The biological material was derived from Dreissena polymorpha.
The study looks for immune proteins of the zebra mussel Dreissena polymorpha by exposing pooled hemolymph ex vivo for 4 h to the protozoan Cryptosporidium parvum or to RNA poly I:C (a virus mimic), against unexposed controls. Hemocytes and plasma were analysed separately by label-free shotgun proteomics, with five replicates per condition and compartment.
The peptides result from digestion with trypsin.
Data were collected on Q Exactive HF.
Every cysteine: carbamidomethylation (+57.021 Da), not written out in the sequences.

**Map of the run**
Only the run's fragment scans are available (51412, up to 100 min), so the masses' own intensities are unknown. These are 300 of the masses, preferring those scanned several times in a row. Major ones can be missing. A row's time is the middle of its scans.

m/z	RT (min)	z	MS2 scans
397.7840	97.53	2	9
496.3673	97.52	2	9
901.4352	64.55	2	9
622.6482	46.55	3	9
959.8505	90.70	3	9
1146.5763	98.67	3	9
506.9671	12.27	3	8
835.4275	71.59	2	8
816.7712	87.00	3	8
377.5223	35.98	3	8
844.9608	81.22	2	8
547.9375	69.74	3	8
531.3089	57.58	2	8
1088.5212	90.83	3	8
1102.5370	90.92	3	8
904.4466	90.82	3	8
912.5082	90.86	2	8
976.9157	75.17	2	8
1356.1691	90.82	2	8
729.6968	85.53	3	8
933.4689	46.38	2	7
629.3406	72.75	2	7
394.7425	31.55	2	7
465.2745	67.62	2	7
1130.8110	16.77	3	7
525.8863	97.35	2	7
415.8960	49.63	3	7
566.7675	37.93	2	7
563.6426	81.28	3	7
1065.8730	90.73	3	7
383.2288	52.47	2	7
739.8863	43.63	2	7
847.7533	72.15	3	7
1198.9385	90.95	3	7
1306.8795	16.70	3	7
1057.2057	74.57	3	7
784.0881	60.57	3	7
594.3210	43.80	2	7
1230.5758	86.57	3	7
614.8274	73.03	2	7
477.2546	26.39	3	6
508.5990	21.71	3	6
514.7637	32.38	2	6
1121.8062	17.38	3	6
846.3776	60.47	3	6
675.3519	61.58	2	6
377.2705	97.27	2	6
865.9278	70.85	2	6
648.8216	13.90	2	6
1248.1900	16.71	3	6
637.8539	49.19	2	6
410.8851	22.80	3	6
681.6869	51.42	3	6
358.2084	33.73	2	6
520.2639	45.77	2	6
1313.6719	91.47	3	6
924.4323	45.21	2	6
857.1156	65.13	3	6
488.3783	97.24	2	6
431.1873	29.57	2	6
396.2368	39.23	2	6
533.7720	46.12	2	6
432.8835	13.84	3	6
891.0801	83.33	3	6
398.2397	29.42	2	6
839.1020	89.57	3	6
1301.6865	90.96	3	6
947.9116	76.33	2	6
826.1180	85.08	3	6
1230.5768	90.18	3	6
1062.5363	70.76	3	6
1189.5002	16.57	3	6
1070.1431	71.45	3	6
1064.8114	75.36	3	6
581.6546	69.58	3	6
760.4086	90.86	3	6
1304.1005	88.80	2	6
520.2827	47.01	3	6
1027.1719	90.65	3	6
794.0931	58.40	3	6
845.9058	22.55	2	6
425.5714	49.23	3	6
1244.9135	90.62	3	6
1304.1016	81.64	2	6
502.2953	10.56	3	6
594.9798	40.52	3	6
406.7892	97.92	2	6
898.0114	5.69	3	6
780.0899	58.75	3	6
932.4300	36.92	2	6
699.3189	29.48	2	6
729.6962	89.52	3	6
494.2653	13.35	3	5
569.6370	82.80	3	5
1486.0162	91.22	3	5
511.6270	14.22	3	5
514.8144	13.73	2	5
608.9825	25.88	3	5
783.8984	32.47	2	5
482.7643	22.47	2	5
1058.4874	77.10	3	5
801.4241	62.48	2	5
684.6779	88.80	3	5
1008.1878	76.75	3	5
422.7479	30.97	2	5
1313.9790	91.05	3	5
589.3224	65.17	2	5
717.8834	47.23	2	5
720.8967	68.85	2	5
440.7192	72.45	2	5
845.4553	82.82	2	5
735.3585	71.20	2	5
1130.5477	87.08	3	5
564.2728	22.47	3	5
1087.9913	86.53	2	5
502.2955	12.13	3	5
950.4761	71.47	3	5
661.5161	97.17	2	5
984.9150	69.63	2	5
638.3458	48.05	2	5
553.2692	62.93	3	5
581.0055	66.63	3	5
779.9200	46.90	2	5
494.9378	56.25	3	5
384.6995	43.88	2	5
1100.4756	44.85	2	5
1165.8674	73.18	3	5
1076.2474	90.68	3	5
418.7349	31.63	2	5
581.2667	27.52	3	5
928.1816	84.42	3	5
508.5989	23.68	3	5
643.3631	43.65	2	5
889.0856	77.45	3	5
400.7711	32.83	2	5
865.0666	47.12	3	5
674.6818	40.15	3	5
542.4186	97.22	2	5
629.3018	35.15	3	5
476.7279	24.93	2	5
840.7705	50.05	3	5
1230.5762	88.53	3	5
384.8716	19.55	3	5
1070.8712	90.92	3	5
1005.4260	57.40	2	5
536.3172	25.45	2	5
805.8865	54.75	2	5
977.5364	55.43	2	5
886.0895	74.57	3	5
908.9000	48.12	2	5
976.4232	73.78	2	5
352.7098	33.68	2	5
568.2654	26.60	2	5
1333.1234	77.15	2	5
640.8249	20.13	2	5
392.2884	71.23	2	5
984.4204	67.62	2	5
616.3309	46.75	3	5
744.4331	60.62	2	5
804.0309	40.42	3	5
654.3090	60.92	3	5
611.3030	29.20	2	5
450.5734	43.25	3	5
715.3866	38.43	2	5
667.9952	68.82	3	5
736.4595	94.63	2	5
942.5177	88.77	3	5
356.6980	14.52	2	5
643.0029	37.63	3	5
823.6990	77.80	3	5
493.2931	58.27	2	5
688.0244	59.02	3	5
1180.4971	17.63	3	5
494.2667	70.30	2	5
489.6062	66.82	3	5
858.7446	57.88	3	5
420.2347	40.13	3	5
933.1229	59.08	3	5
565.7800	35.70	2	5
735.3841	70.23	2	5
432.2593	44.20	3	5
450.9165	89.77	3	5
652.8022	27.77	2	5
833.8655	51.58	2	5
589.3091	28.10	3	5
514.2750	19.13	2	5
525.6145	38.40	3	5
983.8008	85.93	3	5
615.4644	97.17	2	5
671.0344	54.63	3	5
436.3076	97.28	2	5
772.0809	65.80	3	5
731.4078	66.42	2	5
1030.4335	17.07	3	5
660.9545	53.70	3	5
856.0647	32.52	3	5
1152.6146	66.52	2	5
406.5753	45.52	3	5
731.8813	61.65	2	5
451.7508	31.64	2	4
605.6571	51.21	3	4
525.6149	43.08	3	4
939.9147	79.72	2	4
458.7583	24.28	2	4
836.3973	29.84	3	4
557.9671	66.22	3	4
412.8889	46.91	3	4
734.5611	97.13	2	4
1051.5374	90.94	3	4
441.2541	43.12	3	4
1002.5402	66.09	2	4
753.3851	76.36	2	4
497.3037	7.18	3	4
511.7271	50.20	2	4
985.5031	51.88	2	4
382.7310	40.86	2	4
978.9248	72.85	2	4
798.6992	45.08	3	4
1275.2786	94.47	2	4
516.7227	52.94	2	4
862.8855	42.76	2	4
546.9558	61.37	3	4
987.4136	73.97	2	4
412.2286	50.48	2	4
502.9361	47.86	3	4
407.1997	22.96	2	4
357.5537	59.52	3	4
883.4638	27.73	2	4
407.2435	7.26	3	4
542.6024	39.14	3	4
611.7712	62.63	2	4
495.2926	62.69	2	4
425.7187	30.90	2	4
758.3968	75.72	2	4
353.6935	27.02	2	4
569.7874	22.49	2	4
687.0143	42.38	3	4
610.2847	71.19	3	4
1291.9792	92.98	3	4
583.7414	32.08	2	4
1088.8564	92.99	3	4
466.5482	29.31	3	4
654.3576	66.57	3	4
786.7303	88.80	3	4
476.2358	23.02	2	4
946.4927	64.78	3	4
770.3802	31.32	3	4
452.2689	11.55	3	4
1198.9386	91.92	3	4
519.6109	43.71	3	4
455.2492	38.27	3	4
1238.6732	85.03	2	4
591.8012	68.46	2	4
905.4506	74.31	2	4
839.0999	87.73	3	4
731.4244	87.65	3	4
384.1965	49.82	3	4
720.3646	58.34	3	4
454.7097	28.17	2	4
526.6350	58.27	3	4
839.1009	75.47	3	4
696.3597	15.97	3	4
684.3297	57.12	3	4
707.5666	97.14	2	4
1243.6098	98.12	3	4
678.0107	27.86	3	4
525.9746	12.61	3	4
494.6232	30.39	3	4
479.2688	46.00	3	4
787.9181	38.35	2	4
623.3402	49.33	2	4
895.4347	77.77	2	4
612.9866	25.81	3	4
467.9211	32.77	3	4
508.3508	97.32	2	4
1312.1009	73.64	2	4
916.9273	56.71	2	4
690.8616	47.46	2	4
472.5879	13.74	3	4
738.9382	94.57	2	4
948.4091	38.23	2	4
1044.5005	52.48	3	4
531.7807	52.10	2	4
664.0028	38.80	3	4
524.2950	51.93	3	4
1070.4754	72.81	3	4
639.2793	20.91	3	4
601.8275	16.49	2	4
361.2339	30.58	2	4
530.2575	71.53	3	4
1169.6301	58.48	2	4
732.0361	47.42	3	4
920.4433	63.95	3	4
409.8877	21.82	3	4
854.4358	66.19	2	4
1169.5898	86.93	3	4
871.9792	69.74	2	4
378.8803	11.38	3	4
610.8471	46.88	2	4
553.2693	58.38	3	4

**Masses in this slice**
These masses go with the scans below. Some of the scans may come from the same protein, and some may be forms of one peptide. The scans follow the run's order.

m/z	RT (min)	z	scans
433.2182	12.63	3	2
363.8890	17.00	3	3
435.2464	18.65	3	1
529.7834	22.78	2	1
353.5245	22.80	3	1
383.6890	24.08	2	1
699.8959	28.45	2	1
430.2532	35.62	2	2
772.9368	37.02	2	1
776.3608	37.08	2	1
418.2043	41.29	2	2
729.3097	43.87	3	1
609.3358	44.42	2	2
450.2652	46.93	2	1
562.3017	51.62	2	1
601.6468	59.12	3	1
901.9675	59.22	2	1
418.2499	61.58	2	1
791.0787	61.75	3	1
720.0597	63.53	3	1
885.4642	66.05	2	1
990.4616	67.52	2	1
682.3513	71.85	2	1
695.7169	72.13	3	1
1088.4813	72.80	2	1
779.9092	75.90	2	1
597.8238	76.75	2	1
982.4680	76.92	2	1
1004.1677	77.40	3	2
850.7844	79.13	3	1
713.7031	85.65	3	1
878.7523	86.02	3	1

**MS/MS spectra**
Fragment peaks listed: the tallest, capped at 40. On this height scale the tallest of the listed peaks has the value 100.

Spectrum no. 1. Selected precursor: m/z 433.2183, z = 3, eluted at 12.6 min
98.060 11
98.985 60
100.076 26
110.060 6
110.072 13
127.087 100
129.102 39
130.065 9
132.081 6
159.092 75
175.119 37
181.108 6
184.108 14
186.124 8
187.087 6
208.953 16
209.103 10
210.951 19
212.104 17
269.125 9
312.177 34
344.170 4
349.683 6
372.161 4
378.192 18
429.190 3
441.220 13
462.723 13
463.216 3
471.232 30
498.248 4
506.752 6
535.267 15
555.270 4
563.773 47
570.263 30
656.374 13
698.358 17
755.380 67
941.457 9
Sequence: no confident match

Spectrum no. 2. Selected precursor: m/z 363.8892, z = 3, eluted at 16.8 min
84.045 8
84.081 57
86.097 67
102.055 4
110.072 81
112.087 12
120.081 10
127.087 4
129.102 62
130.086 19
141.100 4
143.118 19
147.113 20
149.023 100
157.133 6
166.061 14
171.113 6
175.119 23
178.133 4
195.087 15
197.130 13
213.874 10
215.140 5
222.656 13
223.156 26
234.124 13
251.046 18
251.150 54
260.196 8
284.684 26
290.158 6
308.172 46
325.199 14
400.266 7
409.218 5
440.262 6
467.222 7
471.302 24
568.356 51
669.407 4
Sequence: LHGITPARPK
Confidence: 99%
Protein: Large ribosomal subunit protein eL34 (DPMN_035855, A0A9D4MCL9)
Fragment matches:
- 84.081: K-NH3 immonium
- 86.097: L/I immonium
- 110.072: H immonium
- 112.087: R-NH3 immonium
- 129.102: y1-H2O
- 130.086: y1-NH3
- 143.118: int(GI-CO)
- 147.113: y1
- 171.113: int(GI)
- 195.087: int(HG)
- 197.130: int(IT-H2O)
- 215.140: int(IT)
- 223.156: a2
- 251.150: b2
- 284.684: y5²⁺
- 290.158: b3-H2O
- 308.172: b3
- 325.199: int(PAR)
- 400.266: y3
- 409.218: int(HGIT)
- 471.302: y4
- 568.356: y5
- 669.407: y6

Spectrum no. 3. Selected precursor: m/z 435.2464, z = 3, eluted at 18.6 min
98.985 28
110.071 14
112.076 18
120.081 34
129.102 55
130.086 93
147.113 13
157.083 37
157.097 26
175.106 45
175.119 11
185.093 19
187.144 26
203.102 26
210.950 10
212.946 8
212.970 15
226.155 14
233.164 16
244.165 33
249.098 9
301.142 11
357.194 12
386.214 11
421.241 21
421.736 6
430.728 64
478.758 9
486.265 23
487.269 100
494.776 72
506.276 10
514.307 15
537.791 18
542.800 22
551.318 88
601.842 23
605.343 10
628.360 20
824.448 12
Sequence: TTLFGRNPNRK
Confidence: 99%
Protein: V-type proton ATPase subunit E (DPMN_054015, A0A9D4HSQ5)
Fragment matches:
- 120.081: F immonium
- 129.102: y1-H2O
- 130.086: y1-NH3
- 147.113: y1
- 175.106: a2
- 185.093: b2-H2O
- 203.102: b2
- 421.241: y7²⁺
- 486.265: y8-NH3²⁺
- 494.776: y8²⁺
- 514.307: y4
- 542.800: y9-NH3²⁺
- 551.318: y9²⁺
- 601.842: y10²⁺
- 824.448: y7-NH3

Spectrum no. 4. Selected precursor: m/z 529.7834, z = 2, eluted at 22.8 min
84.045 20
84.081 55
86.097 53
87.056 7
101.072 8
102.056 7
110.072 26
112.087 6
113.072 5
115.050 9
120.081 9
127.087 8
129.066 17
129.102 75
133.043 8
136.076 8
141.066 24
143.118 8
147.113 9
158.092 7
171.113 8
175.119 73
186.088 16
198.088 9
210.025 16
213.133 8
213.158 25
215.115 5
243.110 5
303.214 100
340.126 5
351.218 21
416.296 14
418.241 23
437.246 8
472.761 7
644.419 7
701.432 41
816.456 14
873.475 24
Sequence: GGAGDGLIDKR
Confidence: 99%
Protein: Transglutaminase-like domain-containing protein (DPMN_180250, A0A9D4EDV7)
Fragment matches:
- 84.081: K-NH3 immonium
- 86.097: L/I immonium
- 87.056: a2
- 101.072: int(GA-CO)
- 112.087: R-NH3 immonium
- 115.050: b2
- 129.066: int(GA)
- 143.118: int(GL-CO)
- 158.092: a3
- 171.113: int(GL)
- 175.119: y1
- 186.088: b3
- 215.115: a4
- 243.110: b4
- 303.214: y2
- 340.126: b5-H2O
- 351.218: y6²⁺
- 418.241: y3
- 437.246: y8²⁺
- 472.761: y9²⁺
- 644.419: y5
- 701.432: y6
- 816.456: y7
- 873.475: y8

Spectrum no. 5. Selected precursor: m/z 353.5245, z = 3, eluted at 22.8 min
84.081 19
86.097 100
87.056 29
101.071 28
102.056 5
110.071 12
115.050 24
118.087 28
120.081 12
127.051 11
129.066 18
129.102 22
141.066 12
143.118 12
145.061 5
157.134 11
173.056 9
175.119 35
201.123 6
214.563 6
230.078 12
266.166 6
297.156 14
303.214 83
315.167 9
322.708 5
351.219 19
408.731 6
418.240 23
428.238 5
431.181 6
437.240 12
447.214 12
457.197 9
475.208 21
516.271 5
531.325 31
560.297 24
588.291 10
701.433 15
Same neutral mass as scan 4, in a different charge state and at about the same time. The peaks in common include that scan's b2, y1, y2, y3, y6, y6²⁺ and y8²⁺.
Sequence: GGAGDGLIDKR
Confidence: 99%
Protein: Transglutaminase-like domain-containing protein (DPMN_180250, A0A9D4EDV7)
Fragment matches:
- 84.081: K-NH3 immonium
- 86.097: L/I immonium
- 87.056: a2
- 101.071: int(GA-CO)
- 115.050: b2
- 129.066: int(GA)
- 145.061: int(GD-CO)
- 173.056: int(GD)
- 175.119: y1
- 230.078: int(GDG)
- 266.166: y4²⁺
- 303.214: y2
- 322.708: y5²⁺
- 351.219: y6²⁺
- 408.731: y7²⁺
- 418.240: y3
- 428.238: y8-H2O²⁺
- 437.240: y8²⁺
- 531.325: y4
- 701.433: y6

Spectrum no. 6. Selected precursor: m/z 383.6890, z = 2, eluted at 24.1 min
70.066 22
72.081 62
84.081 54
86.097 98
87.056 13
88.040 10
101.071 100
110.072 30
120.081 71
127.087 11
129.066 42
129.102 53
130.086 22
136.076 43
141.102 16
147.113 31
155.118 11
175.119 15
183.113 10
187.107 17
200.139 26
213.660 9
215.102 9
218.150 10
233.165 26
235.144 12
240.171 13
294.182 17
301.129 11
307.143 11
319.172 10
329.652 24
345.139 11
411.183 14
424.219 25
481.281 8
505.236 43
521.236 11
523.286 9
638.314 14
Sequence: unknown

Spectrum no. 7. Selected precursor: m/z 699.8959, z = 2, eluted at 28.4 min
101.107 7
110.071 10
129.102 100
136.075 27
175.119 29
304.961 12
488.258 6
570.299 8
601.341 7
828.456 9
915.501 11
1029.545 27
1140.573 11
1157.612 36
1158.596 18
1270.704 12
Sequence: KIQNSNLLNQAR
Confidence: 99%
Protein: V-type proton ATPase subunit E (DPMN_054015, A0A9D4HSQ5)
Fragment matches:
- 101.107: a1
- 175.119: y1
- 488.258: y4
- 570.299: y10-H2O²⁺
- 601.341: y5
- 915.501: y8
- 1029.545: y9
- 1140.573: y10-NH3
- 1157.612: y10

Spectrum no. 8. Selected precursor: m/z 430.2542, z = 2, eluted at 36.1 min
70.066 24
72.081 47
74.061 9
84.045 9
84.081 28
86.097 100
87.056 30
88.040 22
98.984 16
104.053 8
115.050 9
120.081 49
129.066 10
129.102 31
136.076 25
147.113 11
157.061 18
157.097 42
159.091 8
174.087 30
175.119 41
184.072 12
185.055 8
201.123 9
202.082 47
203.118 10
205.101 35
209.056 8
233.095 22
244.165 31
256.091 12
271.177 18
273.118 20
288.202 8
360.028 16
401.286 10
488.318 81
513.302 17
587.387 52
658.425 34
Sequence: NSAVSIIR
Confidence: 99%
Protein: Transglutaminase-like domain-containing protein (DPMN_180250, A0A9D4EDV7)
Fragment matches:
- 72.081: V immonium
- 86.097: L/I immonium
- 87.056: a1
- 174.087: a2
- 175.119: y1
- 184.072: b2-H2O
- 185.055: b2-NH3
- 201.123: int(SI)
- 202.082: b2
- 256.091: b3-NH3
- 271.177: y2-NH3
- 273.118: b3
- 288.202: y2
- 401.286: y3
- 488.318: y4
- 587.387: y5
- 658.425: y6

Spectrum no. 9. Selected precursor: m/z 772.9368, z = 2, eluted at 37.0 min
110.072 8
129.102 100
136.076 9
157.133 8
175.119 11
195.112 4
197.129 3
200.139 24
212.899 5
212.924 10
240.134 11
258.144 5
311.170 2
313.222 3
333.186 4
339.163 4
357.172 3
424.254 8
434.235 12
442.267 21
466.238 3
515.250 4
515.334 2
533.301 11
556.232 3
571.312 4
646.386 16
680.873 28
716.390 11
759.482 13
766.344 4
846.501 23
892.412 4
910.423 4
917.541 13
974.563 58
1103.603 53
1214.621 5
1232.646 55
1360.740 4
Sequence: IAKEEGASIIVTGTR
Confidence: 99%
Protein: UspA domain-containing protein (DPMN_004528, A0A9D4MRG4)
Fragment matches:
- 157.133: a2
- 175.119: y1
- 200.139: int(AK)
- 240.134: int(KE-H2O)
- 258.144: int(KE)
- 313.222: b3
- 333.186: y3
- 424.254: b4-H2O
- 434.235: y4
- 442.267: b4
- 533.301: y5
- 571.312: b5
- 646.386: y6
- 680.873: y13²⁺
- 716.390: y14²⁺
- 846.501: y8
- 917.541: y9
- 974.563: y10
- 1103.603: y11
- 1214.621: y12-H2O
- 1232.646: y12
- 1360.740: y13

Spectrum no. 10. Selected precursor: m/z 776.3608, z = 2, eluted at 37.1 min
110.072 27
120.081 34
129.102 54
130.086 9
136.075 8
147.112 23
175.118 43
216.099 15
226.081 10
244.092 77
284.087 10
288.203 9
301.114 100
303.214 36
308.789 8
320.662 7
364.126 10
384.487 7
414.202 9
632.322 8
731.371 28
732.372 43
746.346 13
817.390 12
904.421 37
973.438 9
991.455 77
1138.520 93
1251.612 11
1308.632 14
Sequence: NEGLFSSANQSQNR
Confidence: 99%
Protein: peptidylprolyl isomerase (DPMN_150611, A0A9D4FI06)
Fragment matches:
- 120.081: F immonium
- 175.118: y1
- 216.099: a2
- 226.081: b2-H2O
- 244.092: b2
- 284.087: b3-NH3
- 301.114: b3
- 414.202: b4
- 746.346: y6
- 817.390: y7
- 904.421: y8
- 973.438: y9-H2O
- 991.455: y9
- 1138.520: y10
- 1251.612: y11
- 1308.632: y12

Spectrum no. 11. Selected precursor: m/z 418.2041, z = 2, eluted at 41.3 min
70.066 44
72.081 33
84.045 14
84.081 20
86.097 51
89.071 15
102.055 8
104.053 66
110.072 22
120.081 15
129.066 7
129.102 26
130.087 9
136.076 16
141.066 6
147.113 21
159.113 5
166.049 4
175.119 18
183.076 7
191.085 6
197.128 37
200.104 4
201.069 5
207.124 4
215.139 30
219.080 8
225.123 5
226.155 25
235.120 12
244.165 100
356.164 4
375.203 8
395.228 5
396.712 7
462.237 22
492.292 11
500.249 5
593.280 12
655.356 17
Sequence: ELMSMPK
Confidence: 90%
Protein: Large ribosomal subunit protein eL34 (DPMN_035855, A0A9D4MCL9)
Fragment matches:
- 70.066: P immonium
- 84.045: E-H2O immonium
- 84.081: K-NH3 immonium
- 86.097: L/I immonium
- 102.055: a1
- 104.053: M immonium
- 129.102: y1-H2O
- 130.087: y1-NH3
- 147.113: y1
- 191.085: int(MS-CO)
- 201.069: int(MS-H2O)
- 215.139: a2
- 219.080: int(MS)
- 225.123: b2-H2O
- 226.155: y2-H2O
- 244.165: y2
- 356.164: b3-H2O
- 375.203: y3
- 462.237: y4
- 593.280: y5

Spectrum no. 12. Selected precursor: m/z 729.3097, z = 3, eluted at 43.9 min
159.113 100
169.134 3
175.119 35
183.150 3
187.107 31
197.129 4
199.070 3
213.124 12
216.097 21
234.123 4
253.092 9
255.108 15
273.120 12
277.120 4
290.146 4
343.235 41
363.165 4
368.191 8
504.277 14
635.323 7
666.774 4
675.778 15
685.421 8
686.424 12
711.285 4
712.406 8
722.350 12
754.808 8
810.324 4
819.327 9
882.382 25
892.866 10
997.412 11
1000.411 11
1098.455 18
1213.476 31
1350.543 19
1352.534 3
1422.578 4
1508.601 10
Sequence: SVTNFESAHDTDCSMTIDR
Confidence: 99%
Protein: Transglutaminase-like domain-containing protein (DPMN_180250, A0A9D4EDV7)
Fragment matches:
- 159.113: a2
- 175.119: y1
- 187.107: b2
- 216.097: int(TN)
- 253.092: int(HD)
- 273.120: y2-NH3
- 277.120: int(FE)
- 290.146: y2
- 363.165: int(TNF)
- 504.277: y4
- 635.323: y5
- 666.774: y11-H2O²⁺
- 675.778: y11²⁺
- 722.350: y6
- 754.808: y13²⁺
- 810.324: y14-H2O²⁺
- 819.327: y14²⁺
- 882.382: y7
- 892.866: y15²⁺
- 997.412: y8
- 1000.411: y17²⁺
- 1098.455: y9
- 1213.476: y10
- 1350.543: y11
- 1508.601: y13

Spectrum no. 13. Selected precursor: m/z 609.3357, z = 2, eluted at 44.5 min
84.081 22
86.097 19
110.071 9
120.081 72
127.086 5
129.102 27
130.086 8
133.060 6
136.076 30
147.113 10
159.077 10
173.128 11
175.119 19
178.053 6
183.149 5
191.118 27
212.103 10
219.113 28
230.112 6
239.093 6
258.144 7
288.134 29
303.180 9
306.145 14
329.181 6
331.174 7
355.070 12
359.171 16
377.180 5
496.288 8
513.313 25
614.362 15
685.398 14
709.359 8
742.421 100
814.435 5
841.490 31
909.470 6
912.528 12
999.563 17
Sequence: FASAVGATPIAGR
Confidence: 99%
Protein: Small ribosomal subunit protein uS2 (DPMN_026449, A0A9D4REK5)
Fragment matches:
- 86.097: L/I immonium
- 120.081: F immonium
- 159.077: int(AS)
- 175.119: y1
- 191.118: a2
- 212.103: int(ASA-H2O)
- 219.113: b2
- 230.112: int(ASA)
- 258.144: int(SAV)
- 288.134: b3-H2O
- 303.180: y3
- 306.145: b3
- 329.181: int(ASAV)
- 359.171: b4-H2O
- 377.180: b4
- 496.288: y5-NH3
- 513.313: y5
- 614.362: y6
- 685.398: y7
- 742.421: y8
- 841.490: y9
- 912.528: y10
- 999.563: y11

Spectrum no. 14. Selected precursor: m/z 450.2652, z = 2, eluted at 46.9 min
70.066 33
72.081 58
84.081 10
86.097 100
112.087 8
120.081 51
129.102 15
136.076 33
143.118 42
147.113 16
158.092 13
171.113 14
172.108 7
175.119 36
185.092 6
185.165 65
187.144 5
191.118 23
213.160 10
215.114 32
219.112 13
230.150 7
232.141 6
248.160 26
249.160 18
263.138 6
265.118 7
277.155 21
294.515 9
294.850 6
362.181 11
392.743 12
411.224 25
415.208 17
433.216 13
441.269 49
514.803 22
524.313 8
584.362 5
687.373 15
Sequence: LVYLYTK
Confidence: 99%
Protein: Large ribosomal subunit protein eL34 (DPMN_035855, A0A9D4MCL9)
Fragment matches:
- 72.081: V immonium
- 84.081: K-NH3 immonium
- 86.097: L/I immonium
- 129.102: y1-H2O
- 136.076: Y immonium
- 147.113: y1
- 185.165: a2
- 213.160: b2
- 230.150: y2-H2O
- 248.160: y2
- 249.160: int(YL-CO)
- 263.138: int(VY)
- 265.118: int(YT)
- 277.155: int(YL)
- 411.224: y3
- 524.313: y4
- 687.373: y5

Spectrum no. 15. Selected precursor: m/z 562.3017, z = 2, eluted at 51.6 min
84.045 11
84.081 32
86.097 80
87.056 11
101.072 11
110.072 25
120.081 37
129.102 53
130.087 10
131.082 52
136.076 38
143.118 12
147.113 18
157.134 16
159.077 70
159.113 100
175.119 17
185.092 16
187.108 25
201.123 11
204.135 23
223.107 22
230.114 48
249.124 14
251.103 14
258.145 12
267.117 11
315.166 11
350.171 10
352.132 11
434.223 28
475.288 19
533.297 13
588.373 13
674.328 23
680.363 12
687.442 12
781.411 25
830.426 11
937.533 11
Sequence: SAALTFVTEGK
Confidence: 99%
Protein: Transglutaminase-like domain-containing protein (DPMN_180250, A0A9D4EDV7)
Fragment matches:
- 84.045: E-H2O immonium
- 84.081: K-NH3 immonium
- 86.097: L/I immonium
- 120.081: F immonium
- 129.102: y1-H2O
- 130.087: y1-NH3
- 131.082: a2
- 147.113: y1
- 159.077: b2
- 187.108: y2-NH3
- 201.123: int(VT)
- 204.135: y2
- 230.114: b3
- 249.124: int(TF)
- 258.145: y5-H2O²⁺
- 315.166: y3-H2O
- 434.223: y4
- 533.297: y5
- 680.363: y6
- 781.411: y7

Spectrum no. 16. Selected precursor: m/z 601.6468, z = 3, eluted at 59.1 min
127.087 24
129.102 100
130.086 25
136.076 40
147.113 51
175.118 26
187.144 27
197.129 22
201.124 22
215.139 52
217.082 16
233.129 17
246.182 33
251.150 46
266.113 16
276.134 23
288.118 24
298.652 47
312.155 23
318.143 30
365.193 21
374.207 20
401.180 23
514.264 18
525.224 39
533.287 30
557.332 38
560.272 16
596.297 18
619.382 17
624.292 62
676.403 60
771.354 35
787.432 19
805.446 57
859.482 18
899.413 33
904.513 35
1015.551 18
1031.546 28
Sequence: LHNCVFQVEGPYIVK
Confidence: 99%
Protein: Transglutaminase-like domain-containing protein (DPMN_180250, A0A9D4EDV7)
Fragment matches:
- 129.102: y1-H2O
- 130.086: y1-NH3
- 136.076: Y immonium
- 147.113: y1
- 246.182: y2
- 251.150: b2
- 276.134: int(FQ)
- 318.143: int(GPY)
- 365.193: b3
- 374.207: int(PYI)
- 525.224: b4
- 596.297: a5
- 619.382: y5
- 624.292: b5
- 676.403: y6
- 771.354: b6
- 787.432: y7-H2O
- 805.446: y7
- 899.413: b7
- 904.513: y8
- 1015.551: y9-NH3

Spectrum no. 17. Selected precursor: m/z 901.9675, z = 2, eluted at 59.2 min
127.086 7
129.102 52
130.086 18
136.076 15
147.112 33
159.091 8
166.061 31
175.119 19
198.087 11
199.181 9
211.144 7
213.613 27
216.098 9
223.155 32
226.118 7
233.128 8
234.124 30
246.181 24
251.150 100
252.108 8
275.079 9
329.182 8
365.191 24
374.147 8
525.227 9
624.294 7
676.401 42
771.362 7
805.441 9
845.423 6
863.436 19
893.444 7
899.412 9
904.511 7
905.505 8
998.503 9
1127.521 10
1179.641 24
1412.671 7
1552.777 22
Same neutral mass as scan 16, in a different charge state and at about the same time. Recurring here: scan 16's b5, b6, b7, y1, y2, y6, y7 and y8.
Sequence: LHNCVFQVEGPYIVK
Confidence: 99%
Protein: Transglutaminase-like domain-containing protein (DPMN_180250, A0A9D4EDV7)
Fragment matches:
- 129.102: y1-H2O
- 130.086: y1-NH3
- 136.076: Y immonium
- 147.112: y1
- 223.155: a2
- 246.181: y2
- 251.150: b2
- 252.108: int(HN)
- 275.079: int(NC)
- 365.191: b3
- 374.147: int(NCV)
- 525.227: b4
- 624.294: b5
- 676.401: y6
- 771.362: b6
- 805.441: y7
- 845.423: y14²⁺
- 893.444: p-NH3²⁺
- 899.412: b7
- 904.511: y8
- 998.503: b8
- 1127.521: b9
- 1179.641: y10
- 1552.777: y13

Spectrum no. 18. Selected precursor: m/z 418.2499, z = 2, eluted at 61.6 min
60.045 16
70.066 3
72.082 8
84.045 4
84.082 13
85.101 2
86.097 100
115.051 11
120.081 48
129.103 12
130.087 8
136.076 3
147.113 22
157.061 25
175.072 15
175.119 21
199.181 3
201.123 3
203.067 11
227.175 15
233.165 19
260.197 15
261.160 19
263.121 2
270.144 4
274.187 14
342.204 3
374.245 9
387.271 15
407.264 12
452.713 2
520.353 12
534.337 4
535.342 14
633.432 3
Sequence: SDILFIK
Confidence: 98%
Protein: Transglutaminase-like domain-containing protein (DPMN_180250, A0A9D4EDV7)
Fragment matches:
- 60.045: a1
- 84.082: K-NH3 immonium
- 86.097: L/I immonium
- 120.081: F immonium
- 129.103: y1-H2O
- 130.087: y1-NH3
- 147.113: y1
- 175.072: a2
- 199.181: int(IL-CO)
- 203.067: b2
- 227.175: int(IL)
- 233.165: int(LF-CO)
- 260.197: y2
- 261.160: int(LF)
- 342.204: int(DIL)
- 374.245: int(ILF)
- 407.264: y3
- 520.353: y4
- 633.432: y5

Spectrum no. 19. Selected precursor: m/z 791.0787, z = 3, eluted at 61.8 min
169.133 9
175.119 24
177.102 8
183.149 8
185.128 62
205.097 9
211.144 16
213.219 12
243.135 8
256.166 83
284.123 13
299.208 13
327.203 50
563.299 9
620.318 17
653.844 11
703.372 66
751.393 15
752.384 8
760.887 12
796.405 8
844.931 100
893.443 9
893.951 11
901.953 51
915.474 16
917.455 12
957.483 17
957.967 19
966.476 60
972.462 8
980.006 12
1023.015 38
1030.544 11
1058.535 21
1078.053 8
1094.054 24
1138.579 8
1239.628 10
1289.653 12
Sequence: AIAAIENPADVCVISARPYGQR
Confidence: 99%
Protein: Small ribosomal subunit protein uS2 (DPMN_026449, A0A9D4REK5)
Fragment matches:
- 175.119: y1
- 185.128: b2
- 243.135: int(IE)
- 256.166: b3
- 284.123: int(PAD)
- 299.208: a4
- 327.203: b4
- 620.318: y5
- 653.844: y11²⁺
- 703.372: y12²⁺
- 760.887: y13²⁺
- 796.405: y14²⁺
- 844.931: y15²⁺
- 893.443: y16-NH3²⁺
- 893.951: y16-NH3²⁺ iso1
- 901.953: y16²⁺
- 917.455: y8-NH3
- 957.967: y17-NH3²⁺
- 1023.015: y18²⁺
- 1030.544: y9-NH3
- 1058.535: y19²⁺
- 1094.054: y20²⁺
- 1289.653: y11-NH3

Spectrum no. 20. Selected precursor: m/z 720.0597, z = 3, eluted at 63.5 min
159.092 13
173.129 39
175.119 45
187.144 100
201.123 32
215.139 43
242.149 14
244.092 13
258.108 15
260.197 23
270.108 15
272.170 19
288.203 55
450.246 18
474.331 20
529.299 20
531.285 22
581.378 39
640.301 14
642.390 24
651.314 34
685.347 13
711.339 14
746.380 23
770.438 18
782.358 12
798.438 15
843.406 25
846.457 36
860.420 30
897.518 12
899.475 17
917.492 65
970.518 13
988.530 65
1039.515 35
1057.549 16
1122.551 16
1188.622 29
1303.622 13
Sequence: TLKGEIQEASLAADQETILK
Confidence: 99%
Protein: Transglutaminase-like domain-containing protein (DPMN_180250, A0A9D4EDV7)
Fragment matches:
- 173.129: int(SL-CO)
- 187.144: y3²⁺
- 201.123: int(SL)
- 215.139: b2
- 242.149: int(IQ)
- 244.092: int(DQ)
- 258.108: int(QE)
- 260.197: y2
- 450.246: b8²⁺
- 474.331: y4
- 529.299: b5
- 642.390: b6
- 770.438: b7
- 846.457: y7
- 899.475: b8
- 917.492: y8
- 970.518: b9
- 988.530: y9
- 1057.549: b10

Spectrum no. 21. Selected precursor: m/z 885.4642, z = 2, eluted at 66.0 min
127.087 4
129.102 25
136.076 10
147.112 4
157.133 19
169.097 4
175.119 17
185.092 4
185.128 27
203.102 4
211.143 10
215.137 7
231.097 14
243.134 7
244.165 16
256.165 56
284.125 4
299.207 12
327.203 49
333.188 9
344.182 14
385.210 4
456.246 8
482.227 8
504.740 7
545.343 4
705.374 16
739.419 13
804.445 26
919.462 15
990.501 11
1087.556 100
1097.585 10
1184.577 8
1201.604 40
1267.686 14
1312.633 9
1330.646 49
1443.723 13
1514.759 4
Relative to scan 19, this peptide measures about 601.30 Da lighter. Recurring here: that scan's b2, b3, b4 and y1.
Sequence: AIAAIENPADVCVISAR
Confidence: 99%
Protein: Small ribosomal subunit protein uS2 (DPMN_026449, A0A9D4REK5)
Fragment matches:
- 157.133: a2
- 169.097: int(PA)
- 175.119: y1
- 185.128: b2
- 215.137: int(IE-CO)
- 243.134: int(IE)
- 256.165: b3
- 284.125: int(PAD)
- 299.207: a4
- 327.203: b4
- 333.188: y3
- 385.210: int(AAIE)
- 545.343: y5
- 705.374: y6
- 804.445: y7
- 919.462: y8
- 990.501: y9
- 1087.556: y10
- 1184.577: y11-NH3
- 1201.604: y11
- 1312.633: y12-H2O
- 1330.646: y12
- 1443.723: y13
- 1514.759: y14

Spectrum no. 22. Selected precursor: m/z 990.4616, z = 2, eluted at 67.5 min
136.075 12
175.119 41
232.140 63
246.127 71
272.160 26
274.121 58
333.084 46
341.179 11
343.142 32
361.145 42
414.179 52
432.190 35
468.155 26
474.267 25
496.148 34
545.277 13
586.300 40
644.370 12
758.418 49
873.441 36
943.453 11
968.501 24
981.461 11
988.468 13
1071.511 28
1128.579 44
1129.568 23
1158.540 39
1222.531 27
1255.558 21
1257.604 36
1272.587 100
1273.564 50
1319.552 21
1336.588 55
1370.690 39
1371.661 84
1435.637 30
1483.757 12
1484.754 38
Sequence: CLSALVNSM(ox)DDNGLLEGR
Confidence: 99%
Protein: Transglutaminase-like domain-containing protein (DPMN_180250, A0A9D4EDV7)
Fragment matches:
- 175.119: y1
- 232.140: y2
- 246.127: a2
- 272.160: int(LSA)
- 274.121: b2
- 343.142: b3-H2O
- 414.179: b4-H2O
- 432.190: b4
- 474.267: y4
- 545.277: b5
- 644.370: y6
- 758.418: y7
- 873.441: y8
- 981.461: p-H2O²⁺
- 988.468: y9
- 1071.511: y10-CH4SO
- 1158.540: y11-CH4SO
- 1272.587: y12-CH4SO
- 1319.552: y12-NH3
- 1336.588: y12
- 1435.637: y13

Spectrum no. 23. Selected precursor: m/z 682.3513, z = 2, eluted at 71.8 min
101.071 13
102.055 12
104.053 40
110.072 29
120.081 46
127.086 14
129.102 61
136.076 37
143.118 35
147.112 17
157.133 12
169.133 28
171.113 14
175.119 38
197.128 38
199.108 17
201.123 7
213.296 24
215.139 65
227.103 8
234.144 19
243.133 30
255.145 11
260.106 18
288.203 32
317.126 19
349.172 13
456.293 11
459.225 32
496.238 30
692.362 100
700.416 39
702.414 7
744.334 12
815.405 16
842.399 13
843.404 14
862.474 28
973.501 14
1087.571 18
Sequence: EIMQGIPVFDSK
Confidence: 99%
Protein: Sideroflexin-1 (DPMN_168174, A0A9D4IVP2)
Fragment matches:
- 101.071: Q immonium
- 102.055: a1
- 104.053: M immonium
- 120.081: F immonium
- 129.102: y1-H2O
- 143.118: int(GI-CO)
- 147.112: y1
- 169.133: int(PV-CO)
- 171.113: int(GI)
- 197.128: int(PV)
- 215.139: a2
- 234.144: y2
- 243.133: b2
- 260.106: int(MQ)
- 317.126: int(MQG)
- 349.172: y3
- 459.225: int(PVFD)
- 496.238: y4
- 692.362: y6
- 862.474: y8
- 973.501: y9-NH3

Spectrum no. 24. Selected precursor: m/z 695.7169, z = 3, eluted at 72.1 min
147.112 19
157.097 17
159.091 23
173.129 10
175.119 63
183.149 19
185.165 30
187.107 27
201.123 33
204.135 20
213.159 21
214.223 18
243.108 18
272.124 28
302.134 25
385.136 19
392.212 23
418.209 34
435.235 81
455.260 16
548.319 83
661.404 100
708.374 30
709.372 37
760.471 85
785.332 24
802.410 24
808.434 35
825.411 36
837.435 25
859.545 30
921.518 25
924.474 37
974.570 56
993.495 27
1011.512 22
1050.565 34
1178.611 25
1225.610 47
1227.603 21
Sequence: KVVNPGDDVSVDVVLLPYR at M+1
Confidence: 99%
Protein: Transglutaminase-like domain-containing protein (DPMN_180250, A0A9D4EDV7)
Fragment matches:
- 175.119: y1
- 185.165: int(VL-CO)
- 187.107: int(VS)
- 213.159: int(VL)
- 302.134: int(DVS)
- 385.136: int(PGDD)
- 418.209: y3-NH3
- 435.235: y3
- 548.319: y4
- 661.404: y5
- 760.471: y6
- 825.411: b8
- 859.545: y7
- 924.474: b9
- 974.570: y8
- 993.495: b10-H2O
- 1011.512: b10
- 1225.610: b12

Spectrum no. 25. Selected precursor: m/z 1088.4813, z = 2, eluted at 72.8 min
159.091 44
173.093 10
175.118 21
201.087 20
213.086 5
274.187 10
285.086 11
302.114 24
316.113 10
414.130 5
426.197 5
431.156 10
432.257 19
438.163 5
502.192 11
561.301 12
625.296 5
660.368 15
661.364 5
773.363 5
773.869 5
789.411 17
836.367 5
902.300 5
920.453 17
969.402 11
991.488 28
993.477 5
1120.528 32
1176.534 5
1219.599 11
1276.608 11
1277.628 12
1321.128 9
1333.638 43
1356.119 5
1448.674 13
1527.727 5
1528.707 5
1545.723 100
Sequence: AEWDEPDGGVEAMEVESAVR
Confidence: 98%
Protein: Transglutaminase-like domain-containing protein (DPMN_180250, A0A9D4EDV7)
Fragment matches:
- 159.091: W immonium
- 173.093: a2
- 175.118: y1
- 201.087: b2
- 213.086: int(PD)
- 274.187: y2
- 302.114: int(WD)
- 426.197: int(PDGGV)
- 431.156: int(EWD)
- 432.257: y4
- 502.192: b4
- 561.301: y5
- 660.368: y6
- 773.363: y15²⁺
- 773.869: y15²⁺ iso1
- 789.411: y7
- 920.453: y8
- 991.488: y9
- 1120.528: y10
- 1219.599: y11
- 1276.608: y12
- 1333.638: y13
- 1448.674: y14
- 1527.727: y15-H2O
- 1528.707: y15-NH3
- 1545.723: y15

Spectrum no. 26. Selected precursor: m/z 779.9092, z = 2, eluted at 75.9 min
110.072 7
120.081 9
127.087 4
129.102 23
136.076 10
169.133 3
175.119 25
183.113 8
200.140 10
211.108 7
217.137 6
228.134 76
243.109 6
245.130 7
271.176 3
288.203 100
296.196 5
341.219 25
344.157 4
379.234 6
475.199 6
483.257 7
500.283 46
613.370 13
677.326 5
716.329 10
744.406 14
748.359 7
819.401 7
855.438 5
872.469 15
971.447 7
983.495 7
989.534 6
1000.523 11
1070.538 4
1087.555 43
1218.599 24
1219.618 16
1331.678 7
Sequence: LNLMSQQMIPDLR
Confidence: 99%
Protein: V-type proton ATPase subunit E (DPMN_054015, A0A9D4HSQ5)
Fragment matches:
- 175.119: y1
- 200.140: a2
- 211.108: b2-NH3
- 217.137: int(LM-CO)
- 228.134: b2
- 245.130: int(LM)
- 271.176: y2-NH3
- 288.203: y2
- 341.219: b3
- 344.157: int(SQQ)
- 475.199: int(MSQQ)
- 483.257: y4-NH3
- 500.283: y4
- 613.370: y5
- 744.406: y6
- 855.438: y7-NH3
- 872.469: y7
- 983.495: y8-NH3
- 1000.523: y8
- 1070.538: y9-NH3
- 1087.555: y9
- 1218.599: y10
- 1331.678: y11

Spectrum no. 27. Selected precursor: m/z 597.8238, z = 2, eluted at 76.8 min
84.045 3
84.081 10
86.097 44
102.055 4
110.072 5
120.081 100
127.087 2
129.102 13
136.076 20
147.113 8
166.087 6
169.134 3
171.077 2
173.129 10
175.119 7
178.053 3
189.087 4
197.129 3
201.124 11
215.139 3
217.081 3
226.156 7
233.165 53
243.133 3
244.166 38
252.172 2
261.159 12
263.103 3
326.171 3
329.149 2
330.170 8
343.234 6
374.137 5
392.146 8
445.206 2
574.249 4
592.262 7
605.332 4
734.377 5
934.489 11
Sequence: FLSLEFDVPK
Confidence: 99%
Protein: Transglutaminase-like domain-containing protein (DPMN_180250, A0A9D4EDV7)
Fragment matches:
- 84.045: E-H2O immonium
- 84.081: K-NH3 immonium
- 86.097: L/I immonium
- 102.055: E immonium
- 120.081: F immonium
- 129.102: y1-H2O
- 147.113: y1
- 169.134: int(VP-CO)
- 173.129: int(LS-CO)
- 197.129: int(VP)
- 201.124: int(LS)
- 215.139: int(LE-CO)
- 226.156: y2-H2O
- 233.165: a2
- 243.133: int(LE)
- 244.166: y2
- 261.159: b2
- 263.103: int(FD)
- 343.234: y3
- 374.137: int(EFD-H2O)
- 392.146: int(EFD)
- 605.332: y5
- 734.377: y6
- 934.489: y8

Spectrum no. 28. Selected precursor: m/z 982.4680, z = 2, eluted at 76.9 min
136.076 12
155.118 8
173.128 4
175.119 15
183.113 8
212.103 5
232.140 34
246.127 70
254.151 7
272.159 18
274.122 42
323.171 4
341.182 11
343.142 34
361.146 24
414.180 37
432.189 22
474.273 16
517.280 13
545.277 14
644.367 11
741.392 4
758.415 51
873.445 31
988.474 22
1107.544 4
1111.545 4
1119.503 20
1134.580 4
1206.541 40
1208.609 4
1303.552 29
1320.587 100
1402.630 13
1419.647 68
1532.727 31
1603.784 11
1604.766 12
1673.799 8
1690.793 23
Against scan 22, the neutral mass is about 15.99 Da lighter. Shared peaks include scan 22's b5, y1, y2, y4, y6, y7, y8 and y9. Shifted by that mass: scan 22's y12 to 1320.587, y13 to 1419.647.
Sequence: CLSALVNSMDDNGLLEGR
Confidence: 99%
Protein: Transglutaminase-like domain-containing protein (DPMN_180250, A0A9D4EDV7)
Fragment matches:
- 175.119: y1
- 232.140: y2
- 246.127: a2
- 254.151: int(LSA-H2O)
- 272.159: int(LSA)
- 274.122: b2
- 343.142: b3-H2O
- 414.180: b4-H2O
- 432.189: b4
- 474.273: y4
- 517.280: a5
- 545.277: b5
- 644.367: y6
- 741.392: y7-NH3
- 758.415: y7
- 873.445: y8
- 988.474: y9
- 1119.503: y10
- 1206.541: y11
- 1303.552: b12-NH3
- 1320.587: y12
- 1402.630: y13-NH3
- 1419.647: y13
- 1532.727: y14
- 1603.784: y15
- 1673.799: y16-NH3
- 1690.793: y16

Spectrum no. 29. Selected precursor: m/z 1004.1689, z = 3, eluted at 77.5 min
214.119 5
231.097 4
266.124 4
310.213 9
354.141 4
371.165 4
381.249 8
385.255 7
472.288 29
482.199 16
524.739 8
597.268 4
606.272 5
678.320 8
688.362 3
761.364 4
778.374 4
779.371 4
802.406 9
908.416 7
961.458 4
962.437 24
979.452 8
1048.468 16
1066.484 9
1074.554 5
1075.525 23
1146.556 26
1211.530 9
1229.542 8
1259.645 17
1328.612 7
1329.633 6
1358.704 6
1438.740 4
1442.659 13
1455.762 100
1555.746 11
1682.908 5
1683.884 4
Sequence: TDHQPVTEASYVNIPVIALCNTDSPLR
Confidence: 99%
Protein: Small ribosomal subunit protein uS2 (DPMN_026449, A0A9D4REK5)
Fragment matches:
- 214.119: int(VN)
- 231.097: int(TE)
- 266.124: int(HQ)
- 310.213: int(IPV)
- 354.141: b3
- 381.249: int(PVIA)
- 385.255: y3
- 472.288: y4
- 482.199: b4
- 524.739: b10-H2O²⁺
- 606.272: b11-H2O²⁺
- 678.320: b6
- 688.362: y6
- 761.364: b7-H2O
- 778.374: b14²⁺
- 779.371: b7
- 802.406: y7
- 908.416: b8
- 962.437: y8
- 979.452: b9
- 1048.468: b10-H2O
- 1066.484: b10
- 1075.525: y9
- 1146.556: y10
- 1211.530: b11-H2O
- 1229.542: b11
- 1259.645: y11
- 1328.612: b12
- 1358.704: y12
- 1438.740: y13-NH3
- 1442.659: b13
- 1455.762: y13
- 1555.746: b14
- 1682.908: y15

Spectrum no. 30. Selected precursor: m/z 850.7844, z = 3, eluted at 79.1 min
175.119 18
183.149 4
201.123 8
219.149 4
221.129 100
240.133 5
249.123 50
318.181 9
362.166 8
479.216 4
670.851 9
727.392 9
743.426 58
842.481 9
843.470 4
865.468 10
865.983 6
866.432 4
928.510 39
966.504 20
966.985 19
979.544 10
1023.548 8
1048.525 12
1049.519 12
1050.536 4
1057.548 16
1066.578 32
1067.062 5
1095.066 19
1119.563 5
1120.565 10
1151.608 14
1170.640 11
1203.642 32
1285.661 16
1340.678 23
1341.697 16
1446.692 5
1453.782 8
Sequence: TFLGSISDYIIHHSHVPVLVCR
Confidence: 99%
Protein: UspA domain-containing protein (DPMN_004528, A0A9D4MRG4)
Fragment matches:
- 175.119: y1
- 201.123: int(SI)
- 221.129: a2
- 249.123: b2
- 479.216: int(ISDY)
- 670.851: y11²⁺
- 727.392: y12²⁺
- 743.426: y6
- 842.481: y7
- 865.468: y14²⁺
- 966.504: y16²⁺
- 979.544: y8
- 1057.548: y18-H2O²⁺
- 1066.578: y9
- 1095.066: y19²⁺
- 1151.608: y20²⁺
- 1203.642: y10
- 1340.678: y11
- 1453.782: y12
Probably co-isolated: AVFVDLEPTVIDEVR/2 at m/z 851.46, with b3 318.181, y8 928.510, y10 1170.640, y11 1285.661

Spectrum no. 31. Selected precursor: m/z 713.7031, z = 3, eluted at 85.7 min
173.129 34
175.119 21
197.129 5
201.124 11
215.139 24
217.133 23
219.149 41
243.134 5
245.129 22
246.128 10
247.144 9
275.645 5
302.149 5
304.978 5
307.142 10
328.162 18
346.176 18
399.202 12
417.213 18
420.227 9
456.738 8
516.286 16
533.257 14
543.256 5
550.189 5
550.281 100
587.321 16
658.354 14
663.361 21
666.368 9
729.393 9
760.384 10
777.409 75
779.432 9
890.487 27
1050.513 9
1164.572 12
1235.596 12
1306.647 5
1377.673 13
Sequence: FVPFTAVAAANCINIPFMR
Confidence: 99%
Protein: Sideroflexin-1 (DPMN_168174, A0A9D4IVP2)
Fragment matches:
- 175.119: y1
- 197.129: int(VP)
- 217.133: int(PF-CO)
- 219.149: a2
- 245.129: int(PF)
- 247.144: b2
- 275.645: y4²⁺
- 328.162: int(AAAN)
- 346.176: int(PFT)
- 417.213: int(PFTA)
- 516.286: int(PFTAV)
- 533.257: y4-NH3
- 550.281: y4
- 587.321: int(PFTAVA)
- 663.361: b6
- 760.384: y6-NH3
- 777.409: y6
- 890.487: y7
- 1050.513: y8
- 1164.572: y9
- 1235.596: y10
- 1306.647: y11
- 1377.673: y12

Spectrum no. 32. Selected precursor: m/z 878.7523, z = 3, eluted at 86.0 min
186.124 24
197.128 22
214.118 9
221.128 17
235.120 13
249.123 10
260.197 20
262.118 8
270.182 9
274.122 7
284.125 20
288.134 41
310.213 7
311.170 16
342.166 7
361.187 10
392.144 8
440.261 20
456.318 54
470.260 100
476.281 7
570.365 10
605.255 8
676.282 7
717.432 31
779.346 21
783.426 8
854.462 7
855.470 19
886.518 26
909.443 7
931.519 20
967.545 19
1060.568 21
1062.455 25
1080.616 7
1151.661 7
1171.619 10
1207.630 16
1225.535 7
Sequence: VGIYACDPDAYTTFEDVFNPVIK
Confidence: 99%
Protein: Arginine kinase (DPMN_045310, A0A9D4I1A3)
Fragment matches:
- 260.197: y2
- 270.182: b3
- 284.125: int(PDA)
- 310.213: int(PVI)
- 311.170: int(NPV)
- 361.187: int(VFN)
- 392.144: int(FED)
- 456.318: y4
- 570.365: y5
- 717.432: y6
- 779.346: b7
- 931.519: y8
- 1060.568: y9
- 1062.455: b10
- 1207.630: y10
- 1225.535: b11

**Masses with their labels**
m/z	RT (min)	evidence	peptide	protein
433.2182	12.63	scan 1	unknown	-
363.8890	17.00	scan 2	LHGITPARPK	Large ribosomal subunit protein eL34 (A0A9D4MCL9)
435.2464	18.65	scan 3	TTLFGRNPNRK	V-type proton ATPase subunit E (A0A9D4HSQ5)
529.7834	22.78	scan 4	GGAGDGLIDKR	Transglutaminase-like domain-containing protein (A0A9D4EDV7)
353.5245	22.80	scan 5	GGAGDGLIDKR	Transglutaminase-like domain-containing protein (A0A9D4EDV7)
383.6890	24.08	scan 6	unknown	-
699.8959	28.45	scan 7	KIQNSNLLNQAR	V-type proton ATPase subunit E (A0A9D4HSQ5)
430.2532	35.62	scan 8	NSAVSIIR	Transglutaminase-like domain-containing protein (A0A9D4EDV7)
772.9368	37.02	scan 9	IAKEEGASIIVTGTR	UspA domain-containing protein (A0A9D4MRG4)
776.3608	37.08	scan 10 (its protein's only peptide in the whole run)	NEGLFSSANQSQNR	peptidylprolyl isomerase (A0A9D4FI06) (rests on one peptide)
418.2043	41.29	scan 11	ELMSMPK	Large ribosomal subunit protein eL34 (A0A9D4MCL9)
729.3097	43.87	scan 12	SVTNFESAHDTDCSMTIDR	Transglutaminase-like domain-containing protein (A0A9D4EDV7)
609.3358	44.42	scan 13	FASAVGATPIAGR	Small ribosomal subunit protein uS2 (A0A9D4REK5)
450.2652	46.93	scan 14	LVYLYTK	Large ribosomal subunit protein eL34 (A0A9D4MCL9)
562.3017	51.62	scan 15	SAALTFVTEGK	Transglutaminase-like domain-containing protein (A0A9D4EDV7)
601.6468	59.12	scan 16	LHNCVFQVEGPYIVK	Transglutaminase-like domain-containing protein (A0A9D4EDV7)
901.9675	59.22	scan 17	LHNCVFQVEGPYIVK	Transglutaminase-like domain-containing protein (A0A9D4EDV7)
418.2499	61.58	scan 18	SDILFIK	Transglutaminase-like domain-containing protein (A0A9D4EDV7)
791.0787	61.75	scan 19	AIAAIENPADVCVISARPYGQR	Small ribosomal subunit protein uS2 (A0A9D4REK5)
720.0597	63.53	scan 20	TLKGEIQEASLAADQETILK	Transglutaminase-like domain-containing protein (A0A9D4EDV7)
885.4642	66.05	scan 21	AIAAIENPADVCVISAR	Small ribosomal subunit protein uS2 (A0A9D4REK5)
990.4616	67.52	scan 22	CLSALVNSM(ox)DDNGLLEGR	Transglutaminase-like domain-containing protein (A0A9D4EDV7)
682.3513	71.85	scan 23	EIMQGIPVFDSK	Sideroflexin-1 (A0A9D4IVP2)
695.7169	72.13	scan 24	KVVNPGDDVSVDVVLLPYR at M+1	Transglutaminase-like domain-containing protein (A0A9D4EDV7)
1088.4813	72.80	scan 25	AEWDEPDGGVEAMEVESAVR	Transglutaminase-like domain-containing protein (A0A9D4EDV7)
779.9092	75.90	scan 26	LNLMSQQMIPDLR	V-type proton ATPase subunit E (A0A9D4HSQ5)
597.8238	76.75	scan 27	FLSLEFDVPK	Transglutaminase-like domain-containing protein (A0A9D4EDV7)
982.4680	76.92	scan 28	CLSALVNSMDDNGLLEGR	Transglutaminase-like domain-containing protein (A0A9D4EDV7)
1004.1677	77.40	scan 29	TDHQPVTEASYVNIPVIALCNTDSPLR	Small ribosomal subunit protein uS2 (A0A9D4REK5)
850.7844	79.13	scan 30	TFLGSISDYIIHHSHVPVLVCR	UspA domain-containing protein (A0A9D4MRG4)
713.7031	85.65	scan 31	FVPFTAVAAANCINIPFMR	Sideroflexin-1 (A0A9D4IVP2)
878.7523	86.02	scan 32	VGIYACDPDAYTTFEDVFNPVIK	Arginine kinase (A0A9D4I1A3)

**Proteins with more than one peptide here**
- Scans 2, 11 and 14: 3 peptides of Large ribosomal subunit protein eL34 (DPMN_035855, A0A9D4MCL9). These scans cover residues 30-36 and 52-68 of its 88 residues.
- Scans 3, 7 and 26: 3 peptides of V-type proton ATPase subunit E (DPMN_054015, A0A9D4HSQ5). These scans cover residues 69-80 and 202-225 of its 228 residues.
- Scans 4, 5, 8, 12, 15, 16, 17, 18, 20, 22, 24, 25, 27 and 28: 11 peptides of Transglutaminase-like domain-containing protein (DPMN_180250, A0A9D4EDV7). These scans cover residues 36-46, 96-102, 257-282, 339-357, 573-592, 635-644, 666-680, 688-706 and 736-766 of its 839 residues.
- Scans 9 and 30: 2 peptides of UspA domain-containing protein (DPMN_004528, A0A9D4MRG4). These scans cover residues 23-37 and 45-66 of its 76 residues.
- Scans 13, 19, 21 and 29: 4 peptides of Small ribosomal subunit protein uS2 (DPMN_026449, A0A9D4REK5). These scans cover residues 64-85, 90-102 and 129-155 of its 305 residues.
- Scans 23 and 31: 2 peptides of Sideroflexin-1 (DPMN_168174, A0A9D4IVP2). These scans cover residues 8-26 and 29-40 of its 151 residues.